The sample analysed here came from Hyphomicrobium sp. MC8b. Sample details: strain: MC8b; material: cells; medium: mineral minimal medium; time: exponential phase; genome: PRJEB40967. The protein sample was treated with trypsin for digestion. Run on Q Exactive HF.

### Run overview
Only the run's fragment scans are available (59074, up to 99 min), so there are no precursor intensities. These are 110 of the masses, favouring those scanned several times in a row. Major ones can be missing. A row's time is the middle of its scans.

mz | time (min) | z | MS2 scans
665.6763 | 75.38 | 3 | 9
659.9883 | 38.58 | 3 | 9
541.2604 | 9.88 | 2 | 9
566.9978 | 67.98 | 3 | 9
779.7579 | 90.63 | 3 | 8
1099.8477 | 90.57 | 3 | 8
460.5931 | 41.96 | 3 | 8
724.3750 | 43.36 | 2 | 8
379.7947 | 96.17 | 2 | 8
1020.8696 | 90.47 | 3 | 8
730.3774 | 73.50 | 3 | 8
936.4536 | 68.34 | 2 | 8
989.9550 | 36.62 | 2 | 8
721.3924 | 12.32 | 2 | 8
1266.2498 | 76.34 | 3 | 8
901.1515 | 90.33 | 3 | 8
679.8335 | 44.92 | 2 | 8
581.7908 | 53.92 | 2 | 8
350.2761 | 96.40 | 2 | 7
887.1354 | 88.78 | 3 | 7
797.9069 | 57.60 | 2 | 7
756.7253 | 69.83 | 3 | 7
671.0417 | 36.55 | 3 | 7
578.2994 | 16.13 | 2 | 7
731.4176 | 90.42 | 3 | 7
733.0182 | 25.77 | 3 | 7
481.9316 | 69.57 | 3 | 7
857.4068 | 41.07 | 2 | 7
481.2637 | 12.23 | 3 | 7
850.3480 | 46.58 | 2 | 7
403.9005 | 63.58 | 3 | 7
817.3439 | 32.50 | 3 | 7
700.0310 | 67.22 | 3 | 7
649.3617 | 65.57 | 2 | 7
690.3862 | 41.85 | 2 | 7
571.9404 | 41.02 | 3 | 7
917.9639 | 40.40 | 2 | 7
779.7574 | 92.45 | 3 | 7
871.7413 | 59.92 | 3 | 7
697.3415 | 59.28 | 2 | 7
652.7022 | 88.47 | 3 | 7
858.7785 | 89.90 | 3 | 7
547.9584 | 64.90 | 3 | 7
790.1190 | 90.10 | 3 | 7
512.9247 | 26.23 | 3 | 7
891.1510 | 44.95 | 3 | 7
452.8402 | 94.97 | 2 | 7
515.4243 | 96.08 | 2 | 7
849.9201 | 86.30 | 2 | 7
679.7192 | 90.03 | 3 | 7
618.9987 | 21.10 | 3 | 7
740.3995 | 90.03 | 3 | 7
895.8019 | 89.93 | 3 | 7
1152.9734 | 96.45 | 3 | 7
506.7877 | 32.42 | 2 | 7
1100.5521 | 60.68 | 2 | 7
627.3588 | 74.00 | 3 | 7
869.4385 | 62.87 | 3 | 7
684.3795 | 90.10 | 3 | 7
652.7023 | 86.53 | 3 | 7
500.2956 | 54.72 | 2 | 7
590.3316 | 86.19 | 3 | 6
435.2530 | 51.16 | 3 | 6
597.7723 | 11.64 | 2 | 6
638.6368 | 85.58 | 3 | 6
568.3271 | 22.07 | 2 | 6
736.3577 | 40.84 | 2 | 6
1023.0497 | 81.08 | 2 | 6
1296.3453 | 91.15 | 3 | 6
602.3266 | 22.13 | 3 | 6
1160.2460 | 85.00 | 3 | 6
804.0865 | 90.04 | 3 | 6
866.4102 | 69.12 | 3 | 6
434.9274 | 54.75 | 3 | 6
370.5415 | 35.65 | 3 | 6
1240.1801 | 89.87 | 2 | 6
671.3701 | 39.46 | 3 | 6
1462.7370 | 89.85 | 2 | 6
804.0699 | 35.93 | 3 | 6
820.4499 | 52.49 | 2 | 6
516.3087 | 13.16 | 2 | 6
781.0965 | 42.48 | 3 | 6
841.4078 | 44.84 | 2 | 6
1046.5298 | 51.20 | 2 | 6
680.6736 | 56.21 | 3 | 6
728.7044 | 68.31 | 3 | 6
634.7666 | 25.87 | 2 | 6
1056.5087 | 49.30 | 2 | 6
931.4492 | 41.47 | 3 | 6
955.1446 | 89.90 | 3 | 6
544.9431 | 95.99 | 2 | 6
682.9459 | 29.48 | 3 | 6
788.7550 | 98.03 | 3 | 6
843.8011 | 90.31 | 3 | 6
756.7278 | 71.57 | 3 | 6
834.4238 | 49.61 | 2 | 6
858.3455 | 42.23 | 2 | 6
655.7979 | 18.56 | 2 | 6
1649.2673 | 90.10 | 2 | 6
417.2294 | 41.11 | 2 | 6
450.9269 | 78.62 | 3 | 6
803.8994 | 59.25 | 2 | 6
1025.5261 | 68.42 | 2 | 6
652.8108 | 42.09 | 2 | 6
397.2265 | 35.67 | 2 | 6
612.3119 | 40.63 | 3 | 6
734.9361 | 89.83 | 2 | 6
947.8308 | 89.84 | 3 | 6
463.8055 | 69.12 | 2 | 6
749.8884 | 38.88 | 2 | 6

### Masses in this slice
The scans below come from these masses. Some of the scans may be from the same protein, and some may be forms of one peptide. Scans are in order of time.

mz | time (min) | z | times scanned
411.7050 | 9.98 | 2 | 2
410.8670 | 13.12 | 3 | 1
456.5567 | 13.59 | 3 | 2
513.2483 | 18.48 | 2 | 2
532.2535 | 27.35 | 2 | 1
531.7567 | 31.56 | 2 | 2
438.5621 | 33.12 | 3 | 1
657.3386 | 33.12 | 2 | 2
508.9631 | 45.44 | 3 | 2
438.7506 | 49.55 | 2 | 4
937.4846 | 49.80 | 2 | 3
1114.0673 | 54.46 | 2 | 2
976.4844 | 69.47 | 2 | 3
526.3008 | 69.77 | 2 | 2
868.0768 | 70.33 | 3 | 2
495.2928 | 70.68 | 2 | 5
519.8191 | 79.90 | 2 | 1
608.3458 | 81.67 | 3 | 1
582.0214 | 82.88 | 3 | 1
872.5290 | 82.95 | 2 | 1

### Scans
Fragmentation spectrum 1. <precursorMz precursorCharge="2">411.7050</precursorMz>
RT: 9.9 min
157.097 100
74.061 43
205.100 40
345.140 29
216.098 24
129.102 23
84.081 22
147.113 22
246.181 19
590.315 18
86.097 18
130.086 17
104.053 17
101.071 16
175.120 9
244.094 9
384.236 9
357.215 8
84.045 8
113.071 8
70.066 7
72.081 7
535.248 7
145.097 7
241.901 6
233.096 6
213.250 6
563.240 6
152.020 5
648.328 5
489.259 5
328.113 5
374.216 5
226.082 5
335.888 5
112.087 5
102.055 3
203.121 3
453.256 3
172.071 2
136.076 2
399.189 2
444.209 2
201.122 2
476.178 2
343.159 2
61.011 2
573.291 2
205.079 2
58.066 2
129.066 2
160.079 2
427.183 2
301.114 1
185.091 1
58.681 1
Fragment matches: immonium V = 72.08, a1 = 74.06, immonium E-H2O = 84.05, immonium K-NH3 = 84.08, immonium E = 102.06, immonium M = 104.05, y1-H2O = 129.10, y1-NH3 = 130.09, y1 = 147.11, a2 = 205.10, b2 = 233.10, y2 = 246.18, NEV internal = 343.16, TNE internal = 345.14, y3-H2O = 357.22, TNEV internal = 444.21, MTNE internal = 476.18, y4 = 489.26, y5-NH3 = 573.29, y5 = 590.32
Top hit: TMTNEVK
Certainty: toss-up

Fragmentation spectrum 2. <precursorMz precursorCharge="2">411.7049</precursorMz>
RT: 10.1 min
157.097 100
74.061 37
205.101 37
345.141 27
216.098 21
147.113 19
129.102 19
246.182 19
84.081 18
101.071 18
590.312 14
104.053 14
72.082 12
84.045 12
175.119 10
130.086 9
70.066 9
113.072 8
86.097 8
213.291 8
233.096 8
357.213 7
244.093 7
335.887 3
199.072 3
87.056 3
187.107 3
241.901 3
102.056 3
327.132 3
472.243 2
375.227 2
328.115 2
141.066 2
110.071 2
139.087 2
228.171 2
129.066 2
Fragment matches: immonium V = 72.08, a1 = 74.06, immonium E-H2O = 84.05, immonium K-NH3 = 84.08, immonium N = 87.06, immonium E = 102.06, immonium M = 104.05, y1-H2O = 129.10, y1-NH3 = 130.09, y1 = 147.11, a2 = 205.10, y2-H2O = 228.17, b2 = 233.10, y2 = 246.18, TNE-H2O internal = 327.13, TNE internal = 345.14, y3-H2O = 357.21, y3 = 375.23, y4-NH3 = 472.24, y5 = 590.31
Top hit: TMTNEVK
Certainty: likely

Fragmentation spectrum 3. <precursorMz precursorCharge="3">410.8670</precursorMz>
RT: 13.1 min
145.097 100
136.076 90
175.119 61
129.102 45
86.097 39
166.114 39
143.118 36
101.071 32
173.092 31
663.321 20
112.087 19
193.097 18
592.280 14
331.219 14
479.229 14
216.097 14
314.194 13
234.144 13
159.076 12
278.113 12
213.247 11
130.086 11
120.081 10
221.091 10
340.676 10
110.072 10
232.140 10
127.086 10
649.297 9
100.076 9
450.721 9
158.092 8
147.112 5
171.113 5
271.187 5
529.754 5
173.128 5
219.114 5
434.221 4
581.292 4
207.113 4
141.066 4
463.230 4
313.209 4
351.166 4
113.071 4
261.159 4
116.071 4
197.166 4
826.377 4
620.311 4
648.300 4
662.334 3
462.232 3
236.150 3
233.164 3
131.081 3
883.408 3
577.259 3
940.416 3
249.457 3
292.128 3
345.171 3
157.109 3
Fragment matches: immonium R-NH3 = 112.09, TG-CO internal = 131.08, immonium Y = 136.08, TG-H2O internal = 141.07, a2 = 145.10, y1-H2O = 157.11, y1-NH3 = 158.09, TG internal = 159.08, y2++ = 166.11, b2 = 173.09, y1 = 175.12, GY-CO internal = 193.10, TGG internal = 216.10, GY internal = 221.09, GGY internal = 278.11, GYA internal = 292.13, y2-H2O = 313.21, y2-NH3 = 314.19, y2 = 331.22, y5++ = 340.68, y7++ = 450.72, y8++ = 479.23, y9++ = 529.75, y4-NH3 = 592.28, y5-H2O = 662.33, y5-NH3 = 663.32, y6-NH3 = 826.38, y7-NH3 = 883.41, y8-NH3 = 940.42
Top hit: ATTGGYAYDRR
Certainty: very likely

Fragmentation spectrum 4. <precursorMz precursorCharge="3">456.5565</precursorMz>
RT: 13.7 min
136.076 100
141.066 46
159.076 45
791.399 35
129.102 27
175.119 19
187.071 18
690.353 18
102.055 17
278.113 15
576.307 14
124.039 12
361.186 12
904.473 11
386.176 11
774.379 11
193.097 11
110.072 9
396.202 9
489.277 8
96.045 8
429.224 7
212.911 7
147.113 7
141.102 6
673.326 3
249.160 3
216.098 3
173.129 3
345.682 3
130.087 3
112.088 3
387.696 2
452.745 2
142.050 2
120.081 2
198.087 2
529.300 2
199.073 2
Fragment matches: immonium E = 102.06, immonium R-NH3 = 112.09, immonium Y = 136.08, a2 = 159.08, y1 = 175.12, b2 = 187.07, a3 = 216.10, GGY internal = 278.11, y6++ = 345.68, y3 = 361.19, y7-NH3++ = 387.70, y7++ = 396.20, y8++ = 452.75, y4 = 489.28, y5 = 576.31, y6-NH3 = 673.33, y6 = 690.35, y7-NH3 = 774.38, y7 = 791.40, y8 = 904.47
Top hit: GEGGYLTNSKGER
Certainty: near certain

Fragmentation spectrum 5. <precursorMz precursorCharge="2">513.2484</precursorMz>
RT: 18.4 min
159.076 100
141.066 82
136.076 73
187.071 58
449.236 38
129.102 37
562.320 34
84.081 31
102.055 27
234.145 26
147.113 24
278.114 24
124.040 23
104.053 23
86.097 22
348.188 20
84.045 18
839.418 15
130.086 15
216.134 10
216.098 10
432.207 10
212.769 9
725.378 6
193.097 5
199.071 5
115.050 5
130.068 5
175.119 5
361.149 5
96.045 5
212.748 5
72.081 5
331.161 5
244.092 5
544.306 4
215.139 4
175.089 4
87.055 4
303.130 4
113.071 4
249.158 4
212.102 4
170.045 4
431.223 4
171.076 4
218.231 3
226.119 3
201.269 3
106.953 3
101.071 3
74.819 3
Compared with scan 4, this peptide measures about 342.17 Da lighter. Recurring here: scan 4's b2. Shifted by that mass: scan 4's y4 to 147.11 (y1 here), y5 to 234.15 (y2 here), y6 to 348.19 (y3 here), y7 to 449.24 (y4 here), y8 to 562.32 (y5 here).
Fragment matches: immonium E-H2O = 84.05, immonium K-NH3 = 84.08, immonium L/I = 86.10, immonium N = 87.06, immonium E = 102.06, GG internal = 115.05, y1-H2O = 129.10, y1-NH3 = 130.09, immonium Y = 136.08, y1 = 147.11, a2 = 159.08, b2 = 187.07, LT internal = 215.14, a3 = 216.10, y2-H2O = 216.13, y2 = 234.15, b3 = 244.09, GGY internal = 278.11, TNS internal = 303.13, y3-NH3 = 331.16, y3 = 348.19, y4-H2O = 431.22, y4-NH3 = 432.21, y4 = 449.24, y5-H2O = 544.31, y5 = 562.32, y6 = 725.38, y8 = 839.42
Top hit: GEGGYLTNSK
Certainty: near certain

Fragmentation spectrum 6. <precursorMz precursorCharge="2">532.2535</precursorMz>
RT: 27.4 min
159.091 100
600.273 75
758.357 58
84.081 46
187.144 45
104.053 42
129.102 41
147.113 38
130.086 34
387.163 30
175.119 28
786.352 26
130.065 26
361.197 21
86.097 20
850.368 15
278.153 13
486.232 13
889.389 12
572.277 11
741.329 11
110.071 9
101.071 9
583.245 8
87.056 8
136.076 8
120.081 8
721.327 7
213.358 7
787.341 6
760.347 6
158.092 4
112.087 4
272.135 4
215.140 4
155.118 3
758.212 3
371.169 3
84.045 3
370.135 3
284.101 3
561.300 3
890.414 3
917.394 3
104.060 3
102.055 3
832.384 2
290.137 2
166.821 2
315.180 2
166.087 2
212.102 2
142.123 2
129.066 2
Fragment matches: immonium K-NH3 = 84.08, immonium N = 87.06, immonium M = 104.05, immonium R-NH3 = 112.09, y1-H2O = 129.10, y1-NH3 = 130.09, y1 = 147.11, immonium W = 159.09, b2 = 272.14, y2 = 278.15, b3-NH3 = 370.14, b3 = 387.16, b4 = 486.23, a5 = 572.28, b5-NH3 = 583.25, b5 = 600.27, a6 = 758.36, b6 = 786.35, y7-H2O = 889.39, b7 = 917.39
Top hit: RDDVNWMK
Certainty: near certain

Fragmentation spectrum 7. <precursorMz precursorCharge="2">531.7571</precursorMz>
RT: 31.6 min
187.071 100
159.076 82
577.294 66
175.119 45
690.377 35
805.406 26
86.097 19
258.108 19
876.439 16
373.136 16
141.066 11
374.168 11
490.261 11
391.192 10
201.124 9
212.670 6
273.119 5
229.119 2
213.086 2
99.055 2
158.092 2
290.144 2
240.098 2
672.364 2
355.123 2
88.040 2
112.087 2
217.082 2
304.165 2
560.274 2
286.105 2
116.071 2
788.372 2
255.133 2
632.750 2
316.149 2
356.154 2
Fragment matches: immonium L/I = 86.10, a1 = 88.04, immonium R-NH3 = 112.09, y1-NH3 = 158.09, a2 = 159.08, y1 = 175.12, b2 = 187.07, IS internal = 201.12, TD internal = 217.08, DI internal = 229.12, b3-H2O = 240.10, b3 = 258.11, y2-NH3 = 273.12, y2 = 290.14, DIS internal = 316.15, b4-H2O = 355.12, b4 = 373.14, y3-NH3 = 374.17, y3 = 391.19, y4 = 490.26, y5 = 577.29, y6-H2O = 672.36, y6 = 690.38, y7-NH3 = 788.37, y7 = 805.41, y8 = 876.44
Top hit: DAADISVTDR
Certainty: near certain

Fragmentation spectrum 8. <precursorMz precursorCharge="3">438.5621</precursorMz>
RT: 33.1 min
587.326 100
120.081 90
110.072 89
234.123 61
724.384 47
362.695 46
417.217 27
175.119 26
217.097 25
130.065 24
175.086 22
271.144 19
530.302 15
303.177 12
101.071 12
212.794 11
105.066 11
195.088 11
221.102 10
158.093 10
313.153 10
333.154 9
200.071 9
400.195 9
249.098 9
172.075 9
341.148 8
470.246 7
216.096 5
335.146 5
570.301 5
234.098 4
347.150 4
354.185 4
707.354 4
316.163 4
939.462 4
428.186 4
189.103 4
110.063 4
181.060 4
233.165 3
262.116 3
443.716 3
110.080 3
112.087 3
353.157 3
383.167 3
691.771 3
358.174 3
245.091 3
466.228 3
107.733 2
Fragment matches: immonium Q = 101.07, immonium H = 110.07, immonium R-NH3 = 112.09, immonium F = 120.08, y1-NH3 = 158.09, y1 = 175.12, HG internal = 195.09, SQ internal = 216.10, a2 = 234.12, b2-NH3 = 245.09, b2 = 262.12, y3 = 303.18, SQH-H2O internal = 335.15, SQH internal = 353.16, y7-NH3++ = 354.19, b3-NH3 = 358.17, y7++ = 362.70, y4-NH3 = 400.20, y4 = 417.22, y9++ = 470.25, y5 = 530.30, y6-NH3 = 570.30, y6 = 587.33, y7-NH3 = 707.35, y7 = 724.38, y9 = 939.46
Top hit: NFLSQHGINGAR
Certainty: near certain

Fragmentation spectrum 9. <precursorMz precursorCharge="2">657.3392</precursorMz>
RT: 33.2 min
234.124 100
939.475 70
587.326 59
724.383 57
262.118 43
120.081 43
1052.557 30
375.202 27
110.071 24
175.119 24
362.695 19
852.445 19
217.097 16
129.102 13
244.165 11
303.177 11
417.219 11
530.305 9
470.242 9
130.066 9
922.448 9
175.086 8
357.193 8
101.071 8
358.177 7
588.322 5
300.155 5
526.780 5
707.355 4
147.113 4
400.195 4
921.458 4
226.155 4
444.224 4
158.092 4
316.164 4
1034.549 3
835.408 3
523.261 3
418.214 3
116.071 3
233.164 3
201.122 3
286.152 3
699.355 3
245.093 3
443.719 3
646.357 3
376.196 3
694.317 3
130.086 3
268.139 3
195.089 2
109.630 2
Same neutral mass as scan 8, in a different charge state and at about the same time. The peaks in common include scan 8's y3, y4, y5, y6, y7, y7++, y9 and y9++.
Fragment matches: immonium Q = 101.07, immonium H = 110.07, immonium F = 120.08, y1-NH3 = 158.09, y1 = 175.12, HG internal = 195.09, LS internal = 201.12, a2 = 234.12, b2-NH3 = 245.09, b2 = 262.12, y3-NH3 = 286.15, y3 = 303.18, b3-H2O = 357.19, b3-NH3 = 358.18, y7++ = 362.70, b3 = 375.20, y4-NH3 = 400.20, y4 = 417.22, y8-NH3++ = 418.21, b4-H2O = 444.22, y9++ = 470.24, y10++ = 526.78, y5 = 530.31, y6 = 587.33, y7-NH3 = 707.36, y7 = 724.38, y8-NH3 = 835.41, y8 = 852.45, y9-H2O = 921.46, y9-NH3 = 922.45, y9 = 939.48, y10-H2O = 1034.55, y10 = 1052.56
Top hit: NFLSQHGINGAR
Certainty: near certain

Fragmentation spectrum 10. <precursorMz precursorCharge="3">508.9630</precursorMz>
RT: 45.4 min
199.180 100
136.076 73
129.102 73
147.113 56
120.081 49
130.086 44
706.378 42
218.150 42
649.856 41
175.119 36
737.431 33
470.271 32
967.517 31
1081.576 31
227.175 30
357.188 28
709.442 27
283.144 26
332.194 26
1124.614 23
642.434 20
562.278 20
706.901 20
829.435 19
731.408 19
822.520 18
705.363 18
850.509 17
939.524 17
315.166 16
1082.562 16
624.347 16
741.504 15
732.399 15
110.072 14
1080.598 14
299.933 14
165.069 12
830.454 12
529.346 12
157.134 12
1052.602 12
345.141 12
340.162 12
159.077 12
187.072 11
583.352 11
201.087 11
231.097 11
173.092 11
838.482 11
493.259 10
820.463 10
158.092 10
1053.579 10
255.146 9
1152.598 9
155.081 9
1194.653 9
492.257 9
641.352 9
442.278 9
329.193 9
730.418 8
Fragment matches: y1-H2O = 129.10, y1-NH3 = 130.09, y1 = 147.11, a2 = 199.18, y2 = 218.15, b2 = 227.18, y3-NH3 = 315.17, y3 = 332.19, TEN internal = 345.14, AER internal = 357.19, LAER internal = 470.27, y5 = 562.28, b5 = 583.35, y12-NH3++ = 641.35, y12++ = 649.86, y7 = 732.40, a8 = 822.52, y8 = 829.44, b8 = 850.51, y10-H2O = 1080.60
Top hit: ILAERLPGITENAK
Certainty: near certain

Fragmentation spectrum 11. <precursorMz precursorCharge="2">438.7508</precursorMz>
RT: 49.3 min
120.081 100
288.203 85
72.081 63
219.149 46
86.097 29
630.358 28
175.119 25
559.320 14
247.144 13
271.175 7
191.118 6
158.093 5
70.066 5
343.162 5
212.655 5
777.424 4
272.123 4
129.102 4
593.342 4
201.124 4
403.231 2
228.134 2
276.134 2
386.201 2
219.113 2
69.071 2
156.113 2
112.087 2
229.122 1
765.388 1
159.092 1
Fragment matches: immonium V = 72.08, immonium L/I = 86.10, immonium R-NH3 = 112.09, immonium F = 120.08, y1-NH3 = 158.09, y1 = 175.12, FA-CO internal = 191.12, FA internal = 219.11, a2 = 219.15, AGV internal = 228.13, b2 = 247.14, y2-NH3 = 271.18, GVD internal = 272.12, FAG internal = 276.13, y2 = 288.20, AGVD internal = 343.16, y3-NH3 = 386.20, y3 = 403.23, y5 = 559.32, y6 = 630.36, y7 = 777.42
Top hit: VFAGVDLR
Certainty: near certain

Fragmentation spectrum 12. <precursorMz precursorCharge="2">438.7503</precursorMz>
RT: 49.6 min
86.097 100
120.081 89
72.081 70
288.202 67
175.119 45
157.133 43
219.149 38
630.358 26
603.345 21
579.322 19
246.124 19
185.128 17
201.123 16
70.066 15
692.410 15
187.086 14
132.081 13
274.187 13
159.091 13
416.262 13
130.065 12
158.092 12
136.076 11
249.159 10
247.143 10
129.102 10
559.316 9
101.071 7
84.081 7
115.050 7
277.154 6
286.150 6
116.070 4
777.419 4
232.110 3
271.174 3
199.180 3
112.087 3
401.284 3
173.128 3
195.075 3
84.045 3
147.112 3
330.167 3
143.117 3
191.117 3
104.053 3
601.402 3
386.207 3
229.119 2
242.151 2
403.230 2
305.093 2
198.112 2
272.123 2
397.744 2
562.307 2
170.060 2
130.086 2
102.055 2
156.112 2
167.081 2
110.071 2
The same precursor as scan 11 and at about the same time. The peaks in common include that scan's b2, y1, y2, y3, y5, y6 and y7.
Fragment matches: immonium V = 72.08, immonium L/I = 86.10, immonium R-NH3 = 112.09, immonium F = 120.08, y1-NH3 = 158.09, y1 = 175.12, DL-CO internal = 201.12, a2 = 219.15, DL internal = 229.12, b2 = 247.14, y2-NH3 = 271.17, GVD internal = 272.12, y2 = 288.20, y3-NH3 = 386.21, y3 = 403.23, y5 = 559.32, y6 = 630.36, y7 = 777.42
Top hit: VFAGVDLR
Certainty: near certain

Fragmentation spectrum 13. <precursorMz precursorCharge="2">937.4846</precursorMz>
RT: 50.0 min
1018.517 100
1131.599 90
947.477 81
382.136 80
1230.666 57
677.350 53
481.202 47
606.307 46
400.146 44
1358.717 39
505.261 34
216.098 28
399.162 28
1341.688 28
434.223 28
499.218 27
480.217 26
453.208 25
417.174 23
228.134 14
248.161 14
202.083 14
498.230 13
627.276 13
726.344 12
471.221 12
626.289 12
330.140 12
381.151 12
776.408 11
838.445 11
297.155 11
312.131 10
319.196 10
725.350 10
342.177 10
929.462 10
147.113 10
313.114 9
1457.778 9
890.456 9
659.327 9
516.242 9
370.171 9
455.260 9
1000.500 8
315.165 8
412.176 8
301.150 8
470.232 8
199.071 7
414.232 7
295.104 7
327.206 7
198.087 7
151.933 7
Fragment matches: no assignments
Top hit: unassigned

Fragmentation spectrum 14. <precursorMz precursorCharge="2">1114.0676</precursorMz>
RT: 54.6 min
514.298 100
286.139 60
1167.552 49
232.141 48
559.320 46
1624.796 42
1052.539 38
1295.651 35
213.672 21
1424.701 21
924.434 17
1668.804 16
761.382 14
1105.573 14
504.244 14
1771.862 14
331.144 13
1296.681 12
Fragment matches: y2 = 232.14, b3 = 286.14, y5 = 559.32, y7 = 761.38, y8 = 924.43, y9 = 1052.54, precursor-NH3++ = 1105.57, y10 = 1167.55, y11 = 1295.65, y12 = 1424.70, y14 = 1624.80, b15 = 1668.80, y15 = 1771.86
Top hit: VADVAFSLEKDKYSDVIDGR
Certainty: near certain

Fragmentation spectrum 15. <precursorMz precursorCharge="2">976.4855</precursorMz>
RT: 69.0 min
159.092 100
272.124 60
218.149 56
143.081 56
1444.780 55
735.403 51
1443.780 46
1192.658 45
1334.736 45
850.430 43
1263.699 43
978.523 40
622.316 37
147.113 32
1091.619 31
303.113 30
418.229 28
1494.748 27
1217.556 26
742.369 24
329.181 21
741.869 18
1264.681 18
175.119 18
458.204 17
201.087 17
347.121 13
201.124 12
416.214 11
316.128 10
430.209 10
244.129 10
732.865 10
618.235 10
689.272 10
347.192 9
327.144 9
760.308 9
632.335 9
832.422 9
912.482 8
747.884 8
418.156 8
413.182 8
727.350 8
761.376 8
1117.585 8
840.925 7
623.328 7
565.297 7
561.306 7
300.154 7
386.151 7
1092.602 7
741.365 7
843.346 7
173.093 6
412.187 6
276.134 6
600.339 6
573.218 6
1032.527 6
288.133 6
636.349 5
Fragment matches: no assignments
Top hit: unknown

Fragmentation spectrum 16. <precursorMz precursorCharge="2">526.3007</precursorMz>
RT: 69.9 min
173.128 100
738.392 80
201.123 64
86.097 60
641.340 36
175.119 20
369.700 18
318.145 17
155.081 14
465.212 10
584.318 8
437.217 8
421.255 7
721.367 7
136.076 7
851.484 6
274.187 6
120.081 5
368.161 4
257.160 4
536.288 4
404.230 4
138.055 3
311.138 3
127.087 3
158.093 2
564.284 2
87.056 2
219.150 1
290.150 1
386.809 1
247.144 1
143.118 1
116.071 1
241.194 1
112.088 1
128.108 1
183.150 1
Fragment matches: immonium L/I = 86.10, immonium R-NH3 = 112.09, immonium F = 120.08, PG-CO internal = 127.09, immonium Y = 136.08, PG internal = 155.08, y1-NH3 = 158.09, a2 = 173.13, y1 = 175.12, b2 = 201.12, FV-CO internal = 219.15, FV internal = 247.14, y2-NH3 = 257.16, y2 = 274.19, YF internal = 311.14, PGY internal = 318.15, GYF internal = 368.16, y6++ = 369.70, y3-NH3 = 404.23, y3 = 421.26, PGYF internal = 465.21, PGYFV internal = 564.28, y4 = 584.32, y5 = 641.34, y6-NH3 = 721.37, y6 = 738.39, y7 = 851.48
Top hit: SLLPGYFVR
Certainty: near certain

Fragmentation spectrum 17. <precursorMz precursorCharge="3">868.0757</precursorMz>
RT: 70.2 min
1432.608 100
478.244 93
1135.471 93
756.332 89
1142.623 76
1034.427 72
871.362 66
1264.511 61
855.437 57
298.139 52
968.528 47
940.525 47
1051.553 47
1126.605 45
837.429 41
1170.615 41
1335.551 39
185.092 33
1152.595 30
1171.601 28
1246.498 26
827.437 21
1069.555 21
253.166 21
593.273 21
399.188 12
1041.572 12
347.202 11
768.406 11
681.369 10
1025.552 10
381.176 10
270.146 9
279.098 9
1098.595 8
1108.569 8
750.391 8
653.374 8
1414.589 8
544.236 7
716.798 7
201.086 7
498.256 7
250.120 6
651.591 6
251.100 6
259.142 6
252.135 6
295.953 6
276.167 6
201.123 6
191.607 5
Fragment matches: AE internal = 201.09, SL internal = 201.12, TPA-H2O internal = 252.14, b2-NH3 = 253.17, y2-NH3 = 259.14, TPA internal = 270.15, y2 = 276.17, YD internal = 279.10, PAE internal = 298.14, y3 = 347.20, TPAE internal = 399.19, y4 = 478.24, y5 = 593.27, a5 = 653.37, b5 = 681.37, y12++ = 716.80, b6-H2O = 750.39, y6 = 756.33, b6 = 768.41, a7 = 827.44, b7-H2O = 837.43, b7 = 855.44, y7 = 871.36, a8 = 940.53, b8 = 968.53, y8 = 1034.43, a9 = 1041.57, b9-H2O = 1051.55, b9 = 1069.56, y9 = 1135.47, a10 = 1142.62, b10-H2O = 1152.60, b10 = 1170.62, y10-H2O = 1246.50, y10 = 1264.51, y11 = 1335.55, y12-H2O = 1414.59, y12 = 1432.61
Top hit: IRFTYSSLTTPAETYDYDMATR
Certainty: near certain

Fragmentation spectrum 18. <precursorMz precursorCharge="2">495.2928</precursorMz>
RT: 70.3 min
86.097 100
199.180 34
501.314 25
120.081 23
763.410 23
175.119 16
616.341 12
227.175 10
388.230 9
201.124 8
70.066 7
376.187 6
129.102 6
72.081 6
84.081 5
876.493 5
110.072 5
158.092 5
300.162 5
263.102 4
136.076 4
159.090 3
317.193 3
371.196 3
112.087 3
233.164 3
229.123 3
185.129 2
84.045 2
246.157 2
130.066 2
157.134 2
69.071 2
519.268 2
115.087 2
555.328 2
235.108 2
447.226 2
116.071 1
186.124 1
Fragment matches: immonium L/I = 86.10, immonium R-NH3 = 112.09, immonium F = 120.08, LA-CO internal = 157.13, y1-NH3 = 158.09, y1 = 175.12, LA internal = 185.13, a2 = 199.18, b2 = 227.18, FD-CO internal = 235.11, y2 = 246.16, FD internal = 263.10, y3 = 317.19, LFD internal = 376.19, y4 = 388.23, FDLA internal = 447.23, y5 = 501.31, y6 = 616.34, y7 = 763.41, y8 = 876.49
Top hit: ILFDLAAAR
Certainty: near certain

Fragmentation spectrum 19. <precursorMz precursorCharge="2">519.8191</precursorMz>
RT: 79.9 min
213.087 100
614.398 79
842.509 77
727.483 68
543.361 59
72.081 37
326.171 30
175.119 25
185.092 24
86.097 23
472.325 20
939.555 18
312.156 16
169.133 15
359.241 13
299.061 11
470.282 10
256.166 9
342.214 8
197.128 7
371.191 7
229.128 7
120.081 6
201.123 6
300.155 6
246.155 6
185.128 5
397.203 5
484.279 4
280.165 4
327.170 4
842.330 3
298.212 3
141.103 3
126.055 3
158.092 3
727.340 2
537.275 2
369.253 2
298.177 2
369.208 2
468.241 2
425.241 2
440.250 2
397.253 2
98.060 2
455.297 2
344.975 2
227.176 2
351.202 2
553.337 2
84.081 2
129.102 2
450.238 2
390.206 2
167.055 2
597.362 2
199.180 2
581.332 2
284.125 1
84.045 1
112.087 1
Fragment matches: immonium L/I = 86.10, immonium R-NH3 = 112.09, y1-NH3 = 158.09, y1 = 175.12, b2 = 201.12, b3-H2O = 280.17, b3 = 298.18, b4-H2O = 351.20, b5 = 440.25, b6 = 553.34
Top hit: SLPAALTIPR
Certainty: likely

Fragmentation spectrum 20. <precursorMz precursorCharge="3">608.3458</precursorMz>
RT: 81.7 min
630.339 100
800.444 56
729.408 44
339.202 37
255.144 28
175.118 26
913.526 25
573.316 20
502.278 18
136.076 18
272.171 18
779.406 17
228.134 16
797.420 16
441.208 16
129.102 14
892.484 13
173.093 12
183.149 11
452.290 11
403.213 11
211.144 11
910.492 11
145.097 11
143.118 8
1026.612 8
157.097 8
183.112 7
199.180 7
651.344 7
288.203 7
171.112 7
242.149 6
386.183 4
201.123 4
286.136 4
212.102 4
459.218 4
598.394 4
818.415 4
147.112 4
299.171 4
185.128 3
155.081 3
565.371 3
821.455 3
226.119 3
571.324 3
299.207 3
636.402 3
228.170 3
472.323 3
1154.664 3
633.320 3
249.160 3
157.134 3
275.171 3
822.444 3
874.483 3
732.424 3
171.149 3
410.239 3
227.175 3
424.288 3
Fragment matches: VG-CO internal = 129.10, AV-CO internal = 143.12, a2 = 145.10, b2-H2O = 155.08, VG internal = 157.10, LA-CO internal = 157.13, AV internal = 171.11, b2 = 173.09, y1 = 175.12, PL-CO internal = 183.15, LA internal = 185.13, IL-CO internal = 199.18, PL internal = 211.14, b3-H2O = 212.10, GAP internal = 226.12, IL internal = 227.18, AVG internal = 228.13, LQ internal = 242.15, y2-NH3 = 255.14, y2 = 272.17, AVGA internal = 299.17, PLQ internal = 339.20, y3-NH3 = 386.18, y3 = 403.21, APLQ internal = 410.24, b6-H2O = 441.21, b6 = 459.22, y4 = 502.28, PLQIL internal = 565.37, y5 = 573.32, y6 = 630.34, PLQILA internal = 636.40, b8-H2O = 651.34, y7 = 729.41, b9-H2O = 779.41, b9 = 797.42, y8 = 800.44, b10-H2O = 892.48, b10 = 910.49, y9 = 913.53, y10 = 1026.61, y11 = 1154.66
Top hit: ATGTGAPLQILAVGAVMPR
Certainty: near certain

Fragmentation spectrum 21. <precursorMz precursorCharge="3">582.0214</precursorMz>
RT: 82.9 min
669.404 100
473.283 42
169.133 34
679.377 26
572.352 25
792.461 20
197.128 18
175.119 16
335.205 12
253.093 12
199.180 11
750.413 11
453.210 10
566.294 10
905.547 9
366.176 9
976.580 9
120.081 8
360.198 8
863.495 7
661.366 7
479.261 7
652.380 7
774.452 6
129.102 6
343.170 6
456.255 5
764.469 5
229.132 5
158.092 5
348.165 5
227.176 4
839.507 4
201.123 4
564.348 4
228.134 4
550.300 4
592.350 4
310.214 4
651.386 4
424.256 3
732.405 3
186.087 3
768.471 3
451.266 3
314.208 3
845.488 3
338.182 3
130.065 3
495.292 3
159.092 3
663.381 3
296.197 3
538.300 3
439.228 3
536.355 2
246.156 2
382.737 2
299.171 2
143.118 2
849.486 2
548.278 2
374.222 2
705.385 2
Fragment matches: y1-NH3 = 158.09, VP-CO internal = 169.13, y1 = 175.12, NA internal = 186.09, VP internal = 197.13, a2 = 199.18, IS internal = 201.12, b2 = 227.18, LN internal = 228.13, y2-NH3 = 229.13, y2 = 246.16, HD internal = 253.09, b3-H2O = 296.20, LNA internal = 299.17, PVL internal = 310.21, b3 = 314.21, y6++ = 335.21, SIH internal = 338.18, y3-NH3 = 343.17, y3 = 360.20, IHD internal = 366.18, PVLN internal = 424.26, ISIH internal = 451.27, SIHD internal = 453.21, y4-NH3 = 456.26, y4 = 473.28, IHDL internal = 479.26, PVLNA internal = 495.29, a5 = 536.36, b5 = 564.35, y5 = 572.35, a6 = 651.39, y6-NH3 = 652.38, b6-H2O = 661.37, y6 = 669.40, b6 = 679.38, a7 = 764.47, y7 = 768.47, b7-H2O = 774.45, b7 = 792.46, y8 = 839.51, b8 = 905.55, b9 = 976.58
Top hit: LISIHDLLAVPVLNAR
Certainty: near certain

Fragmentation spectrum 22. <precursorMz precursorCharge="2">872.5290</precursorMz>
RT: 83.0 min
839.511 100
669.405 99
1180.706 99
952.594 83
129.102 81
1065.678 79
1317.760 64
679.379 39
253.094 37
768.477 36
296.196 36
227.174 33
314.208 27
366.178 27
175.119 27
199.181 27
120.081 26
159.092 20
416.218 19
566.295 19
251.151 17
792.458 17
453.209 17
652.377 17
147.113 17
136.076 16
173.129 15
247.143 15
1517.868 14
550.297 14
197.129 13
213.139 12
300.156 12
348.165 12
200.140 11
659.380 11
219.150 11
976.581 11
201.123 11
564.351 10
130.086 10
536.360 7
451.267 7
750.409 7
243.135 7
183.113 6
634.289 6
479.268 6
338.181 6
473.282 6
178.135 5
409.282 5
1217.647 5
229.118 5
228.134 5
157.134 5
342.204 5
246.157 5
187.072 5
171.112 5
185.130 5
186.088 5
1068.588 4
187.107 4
Same neutral mass as scan 21, in a different charge state and at about the same time. The peaks in common include scan 21's b7, b9, y1, y2, y4, y6, y7 and y8.
Fragment matches: LA-CO internal = 157.13, AV internal = 171.11, IS-CO internal = 173.13, y1 = 175.12, IS-H2O internal = 183.11, LA internal = 185.13, NA internal = 186.09, VP internal = 197.13, a2 = 199.18, LN-CO internal = 200.14, IS internal = 201.12, b2 = 227.17, LN internal = 228.13, DL internal = 229.12, y2 = 246.16, IH internal = 251.15, HD internal = 253.09, b3-H2O = 296.20, b3 = 314.21, SIH internal = 338.18, DLL internal = 342.20, IHD internal = 366.18, b4-H2O = 409.28, ISIH internal = 451.27, SIHD internal = 453.21, y4 = 473.28, a5 = 536.36, b5 = 564.35, y6-NH3 = 652.38, y12++ = 659.38, y6 = 669.41, b6 = 679.38, y7 = 768.48, b7 = 792.46, y8 = 839.51, y9 = 952.59, b9 = 976.58, y10 = 1065.68, y11 = 1180.71, y12 = 1317.76, y14 = 1517.87
Top hit: LISIHDLLAVPVLNAR
Certainty: near certain

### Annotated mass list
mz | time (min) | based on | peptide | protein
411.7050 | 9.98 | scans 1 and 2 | TMTNEVK (uncertain) | Succinate dehydrogenase flavoprotein subunit (A0A1I7NSN5), if the peptide is right
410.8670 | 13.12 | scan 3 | ATTGGYAYDRR | Glycosyl transferases group 1 (A0A1I7NDD9)
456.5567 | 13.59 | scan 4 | GEGGYLTNSKGER | Succinate dehydrogenase flavoprotein subunit (A0A1I7NSN5)
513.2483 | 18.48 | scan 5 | GEGGYLTNSK | Succinate dehydrogenase flavoprotein subunit (A0A1I7NSN5)
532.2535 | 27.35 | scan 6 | RDDVNWMK | Succinate dehydrogenase flavoprotein subunit (A0A1I7NSN5)
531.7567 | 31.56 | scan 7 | DAADISVTDR | Succinate dehydrogenase flavoprotein subunit (A0A1I7NSN5)
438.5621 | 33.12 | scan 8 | NFLSQHGINGAR | -
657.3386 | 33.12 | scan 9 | NFLSQHGINGAR | -
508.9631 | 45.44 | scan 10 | ILAERLPGITENAK | Succinate dehydrogenase flavoprotein subunit (A0A1I7NSN5)
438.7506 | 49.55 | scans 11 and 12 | VFAGVDLR | Succinate dehydrogenase flavoprotein subunit (A0A1I7NSN5)
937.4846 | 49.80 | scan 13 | unassigned | -
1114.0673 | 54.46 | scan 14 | VADVAFSLEKDKYSDVIDGR | -
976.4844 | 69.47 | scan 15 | unassigned | -
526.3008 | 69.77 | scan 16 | SLLPGYFVR | -
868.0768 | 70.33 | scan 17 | IRFTYSSLTTPAETYDYDMATR | -
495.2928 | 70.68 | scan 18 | ILFDLAAAR | -
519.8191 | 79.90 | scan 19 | SLPAALTIPR (uncertain) | -
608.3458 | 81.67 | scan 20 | ATGTGAPLQILAVGAVMPR | Glycosyl transferases group 1 (A0A1I7NDD9)
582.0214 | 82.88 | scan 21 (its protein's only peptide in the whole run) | LISIHDLLAVPVLNAR | Magnesium transporter MgtE (A0A1I7MVS8) (rests on one peptide)
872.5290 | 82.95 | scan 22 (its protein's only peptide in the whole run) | LISIHDLLAVPVLNAR | Magnesium transporter MgtE (A0A1I7MVS8) (rests on one peptide)

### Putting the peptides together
- Scans 3 and 20: 2 peptides of Glycosyl transferases group 1 (SAMN04488557_1648, A0A1I7NDD9, Hyphomicrobium facile). These scans cover residues 14-24 and 162-180 of its 348 residues.
- Scans 4, 5, 6, 7, 10, 11 and 12: 6 peptides of Succinate dehydrogenase flavoprotein subunit (SAMN04488557_3287, A0A1I7NSN5, Hyphomicrobium facile). These scans cover residues 281-293, 343-364, 514-523 and 569-576 of its 615 residues. Scans 1 and 2 may belong here too.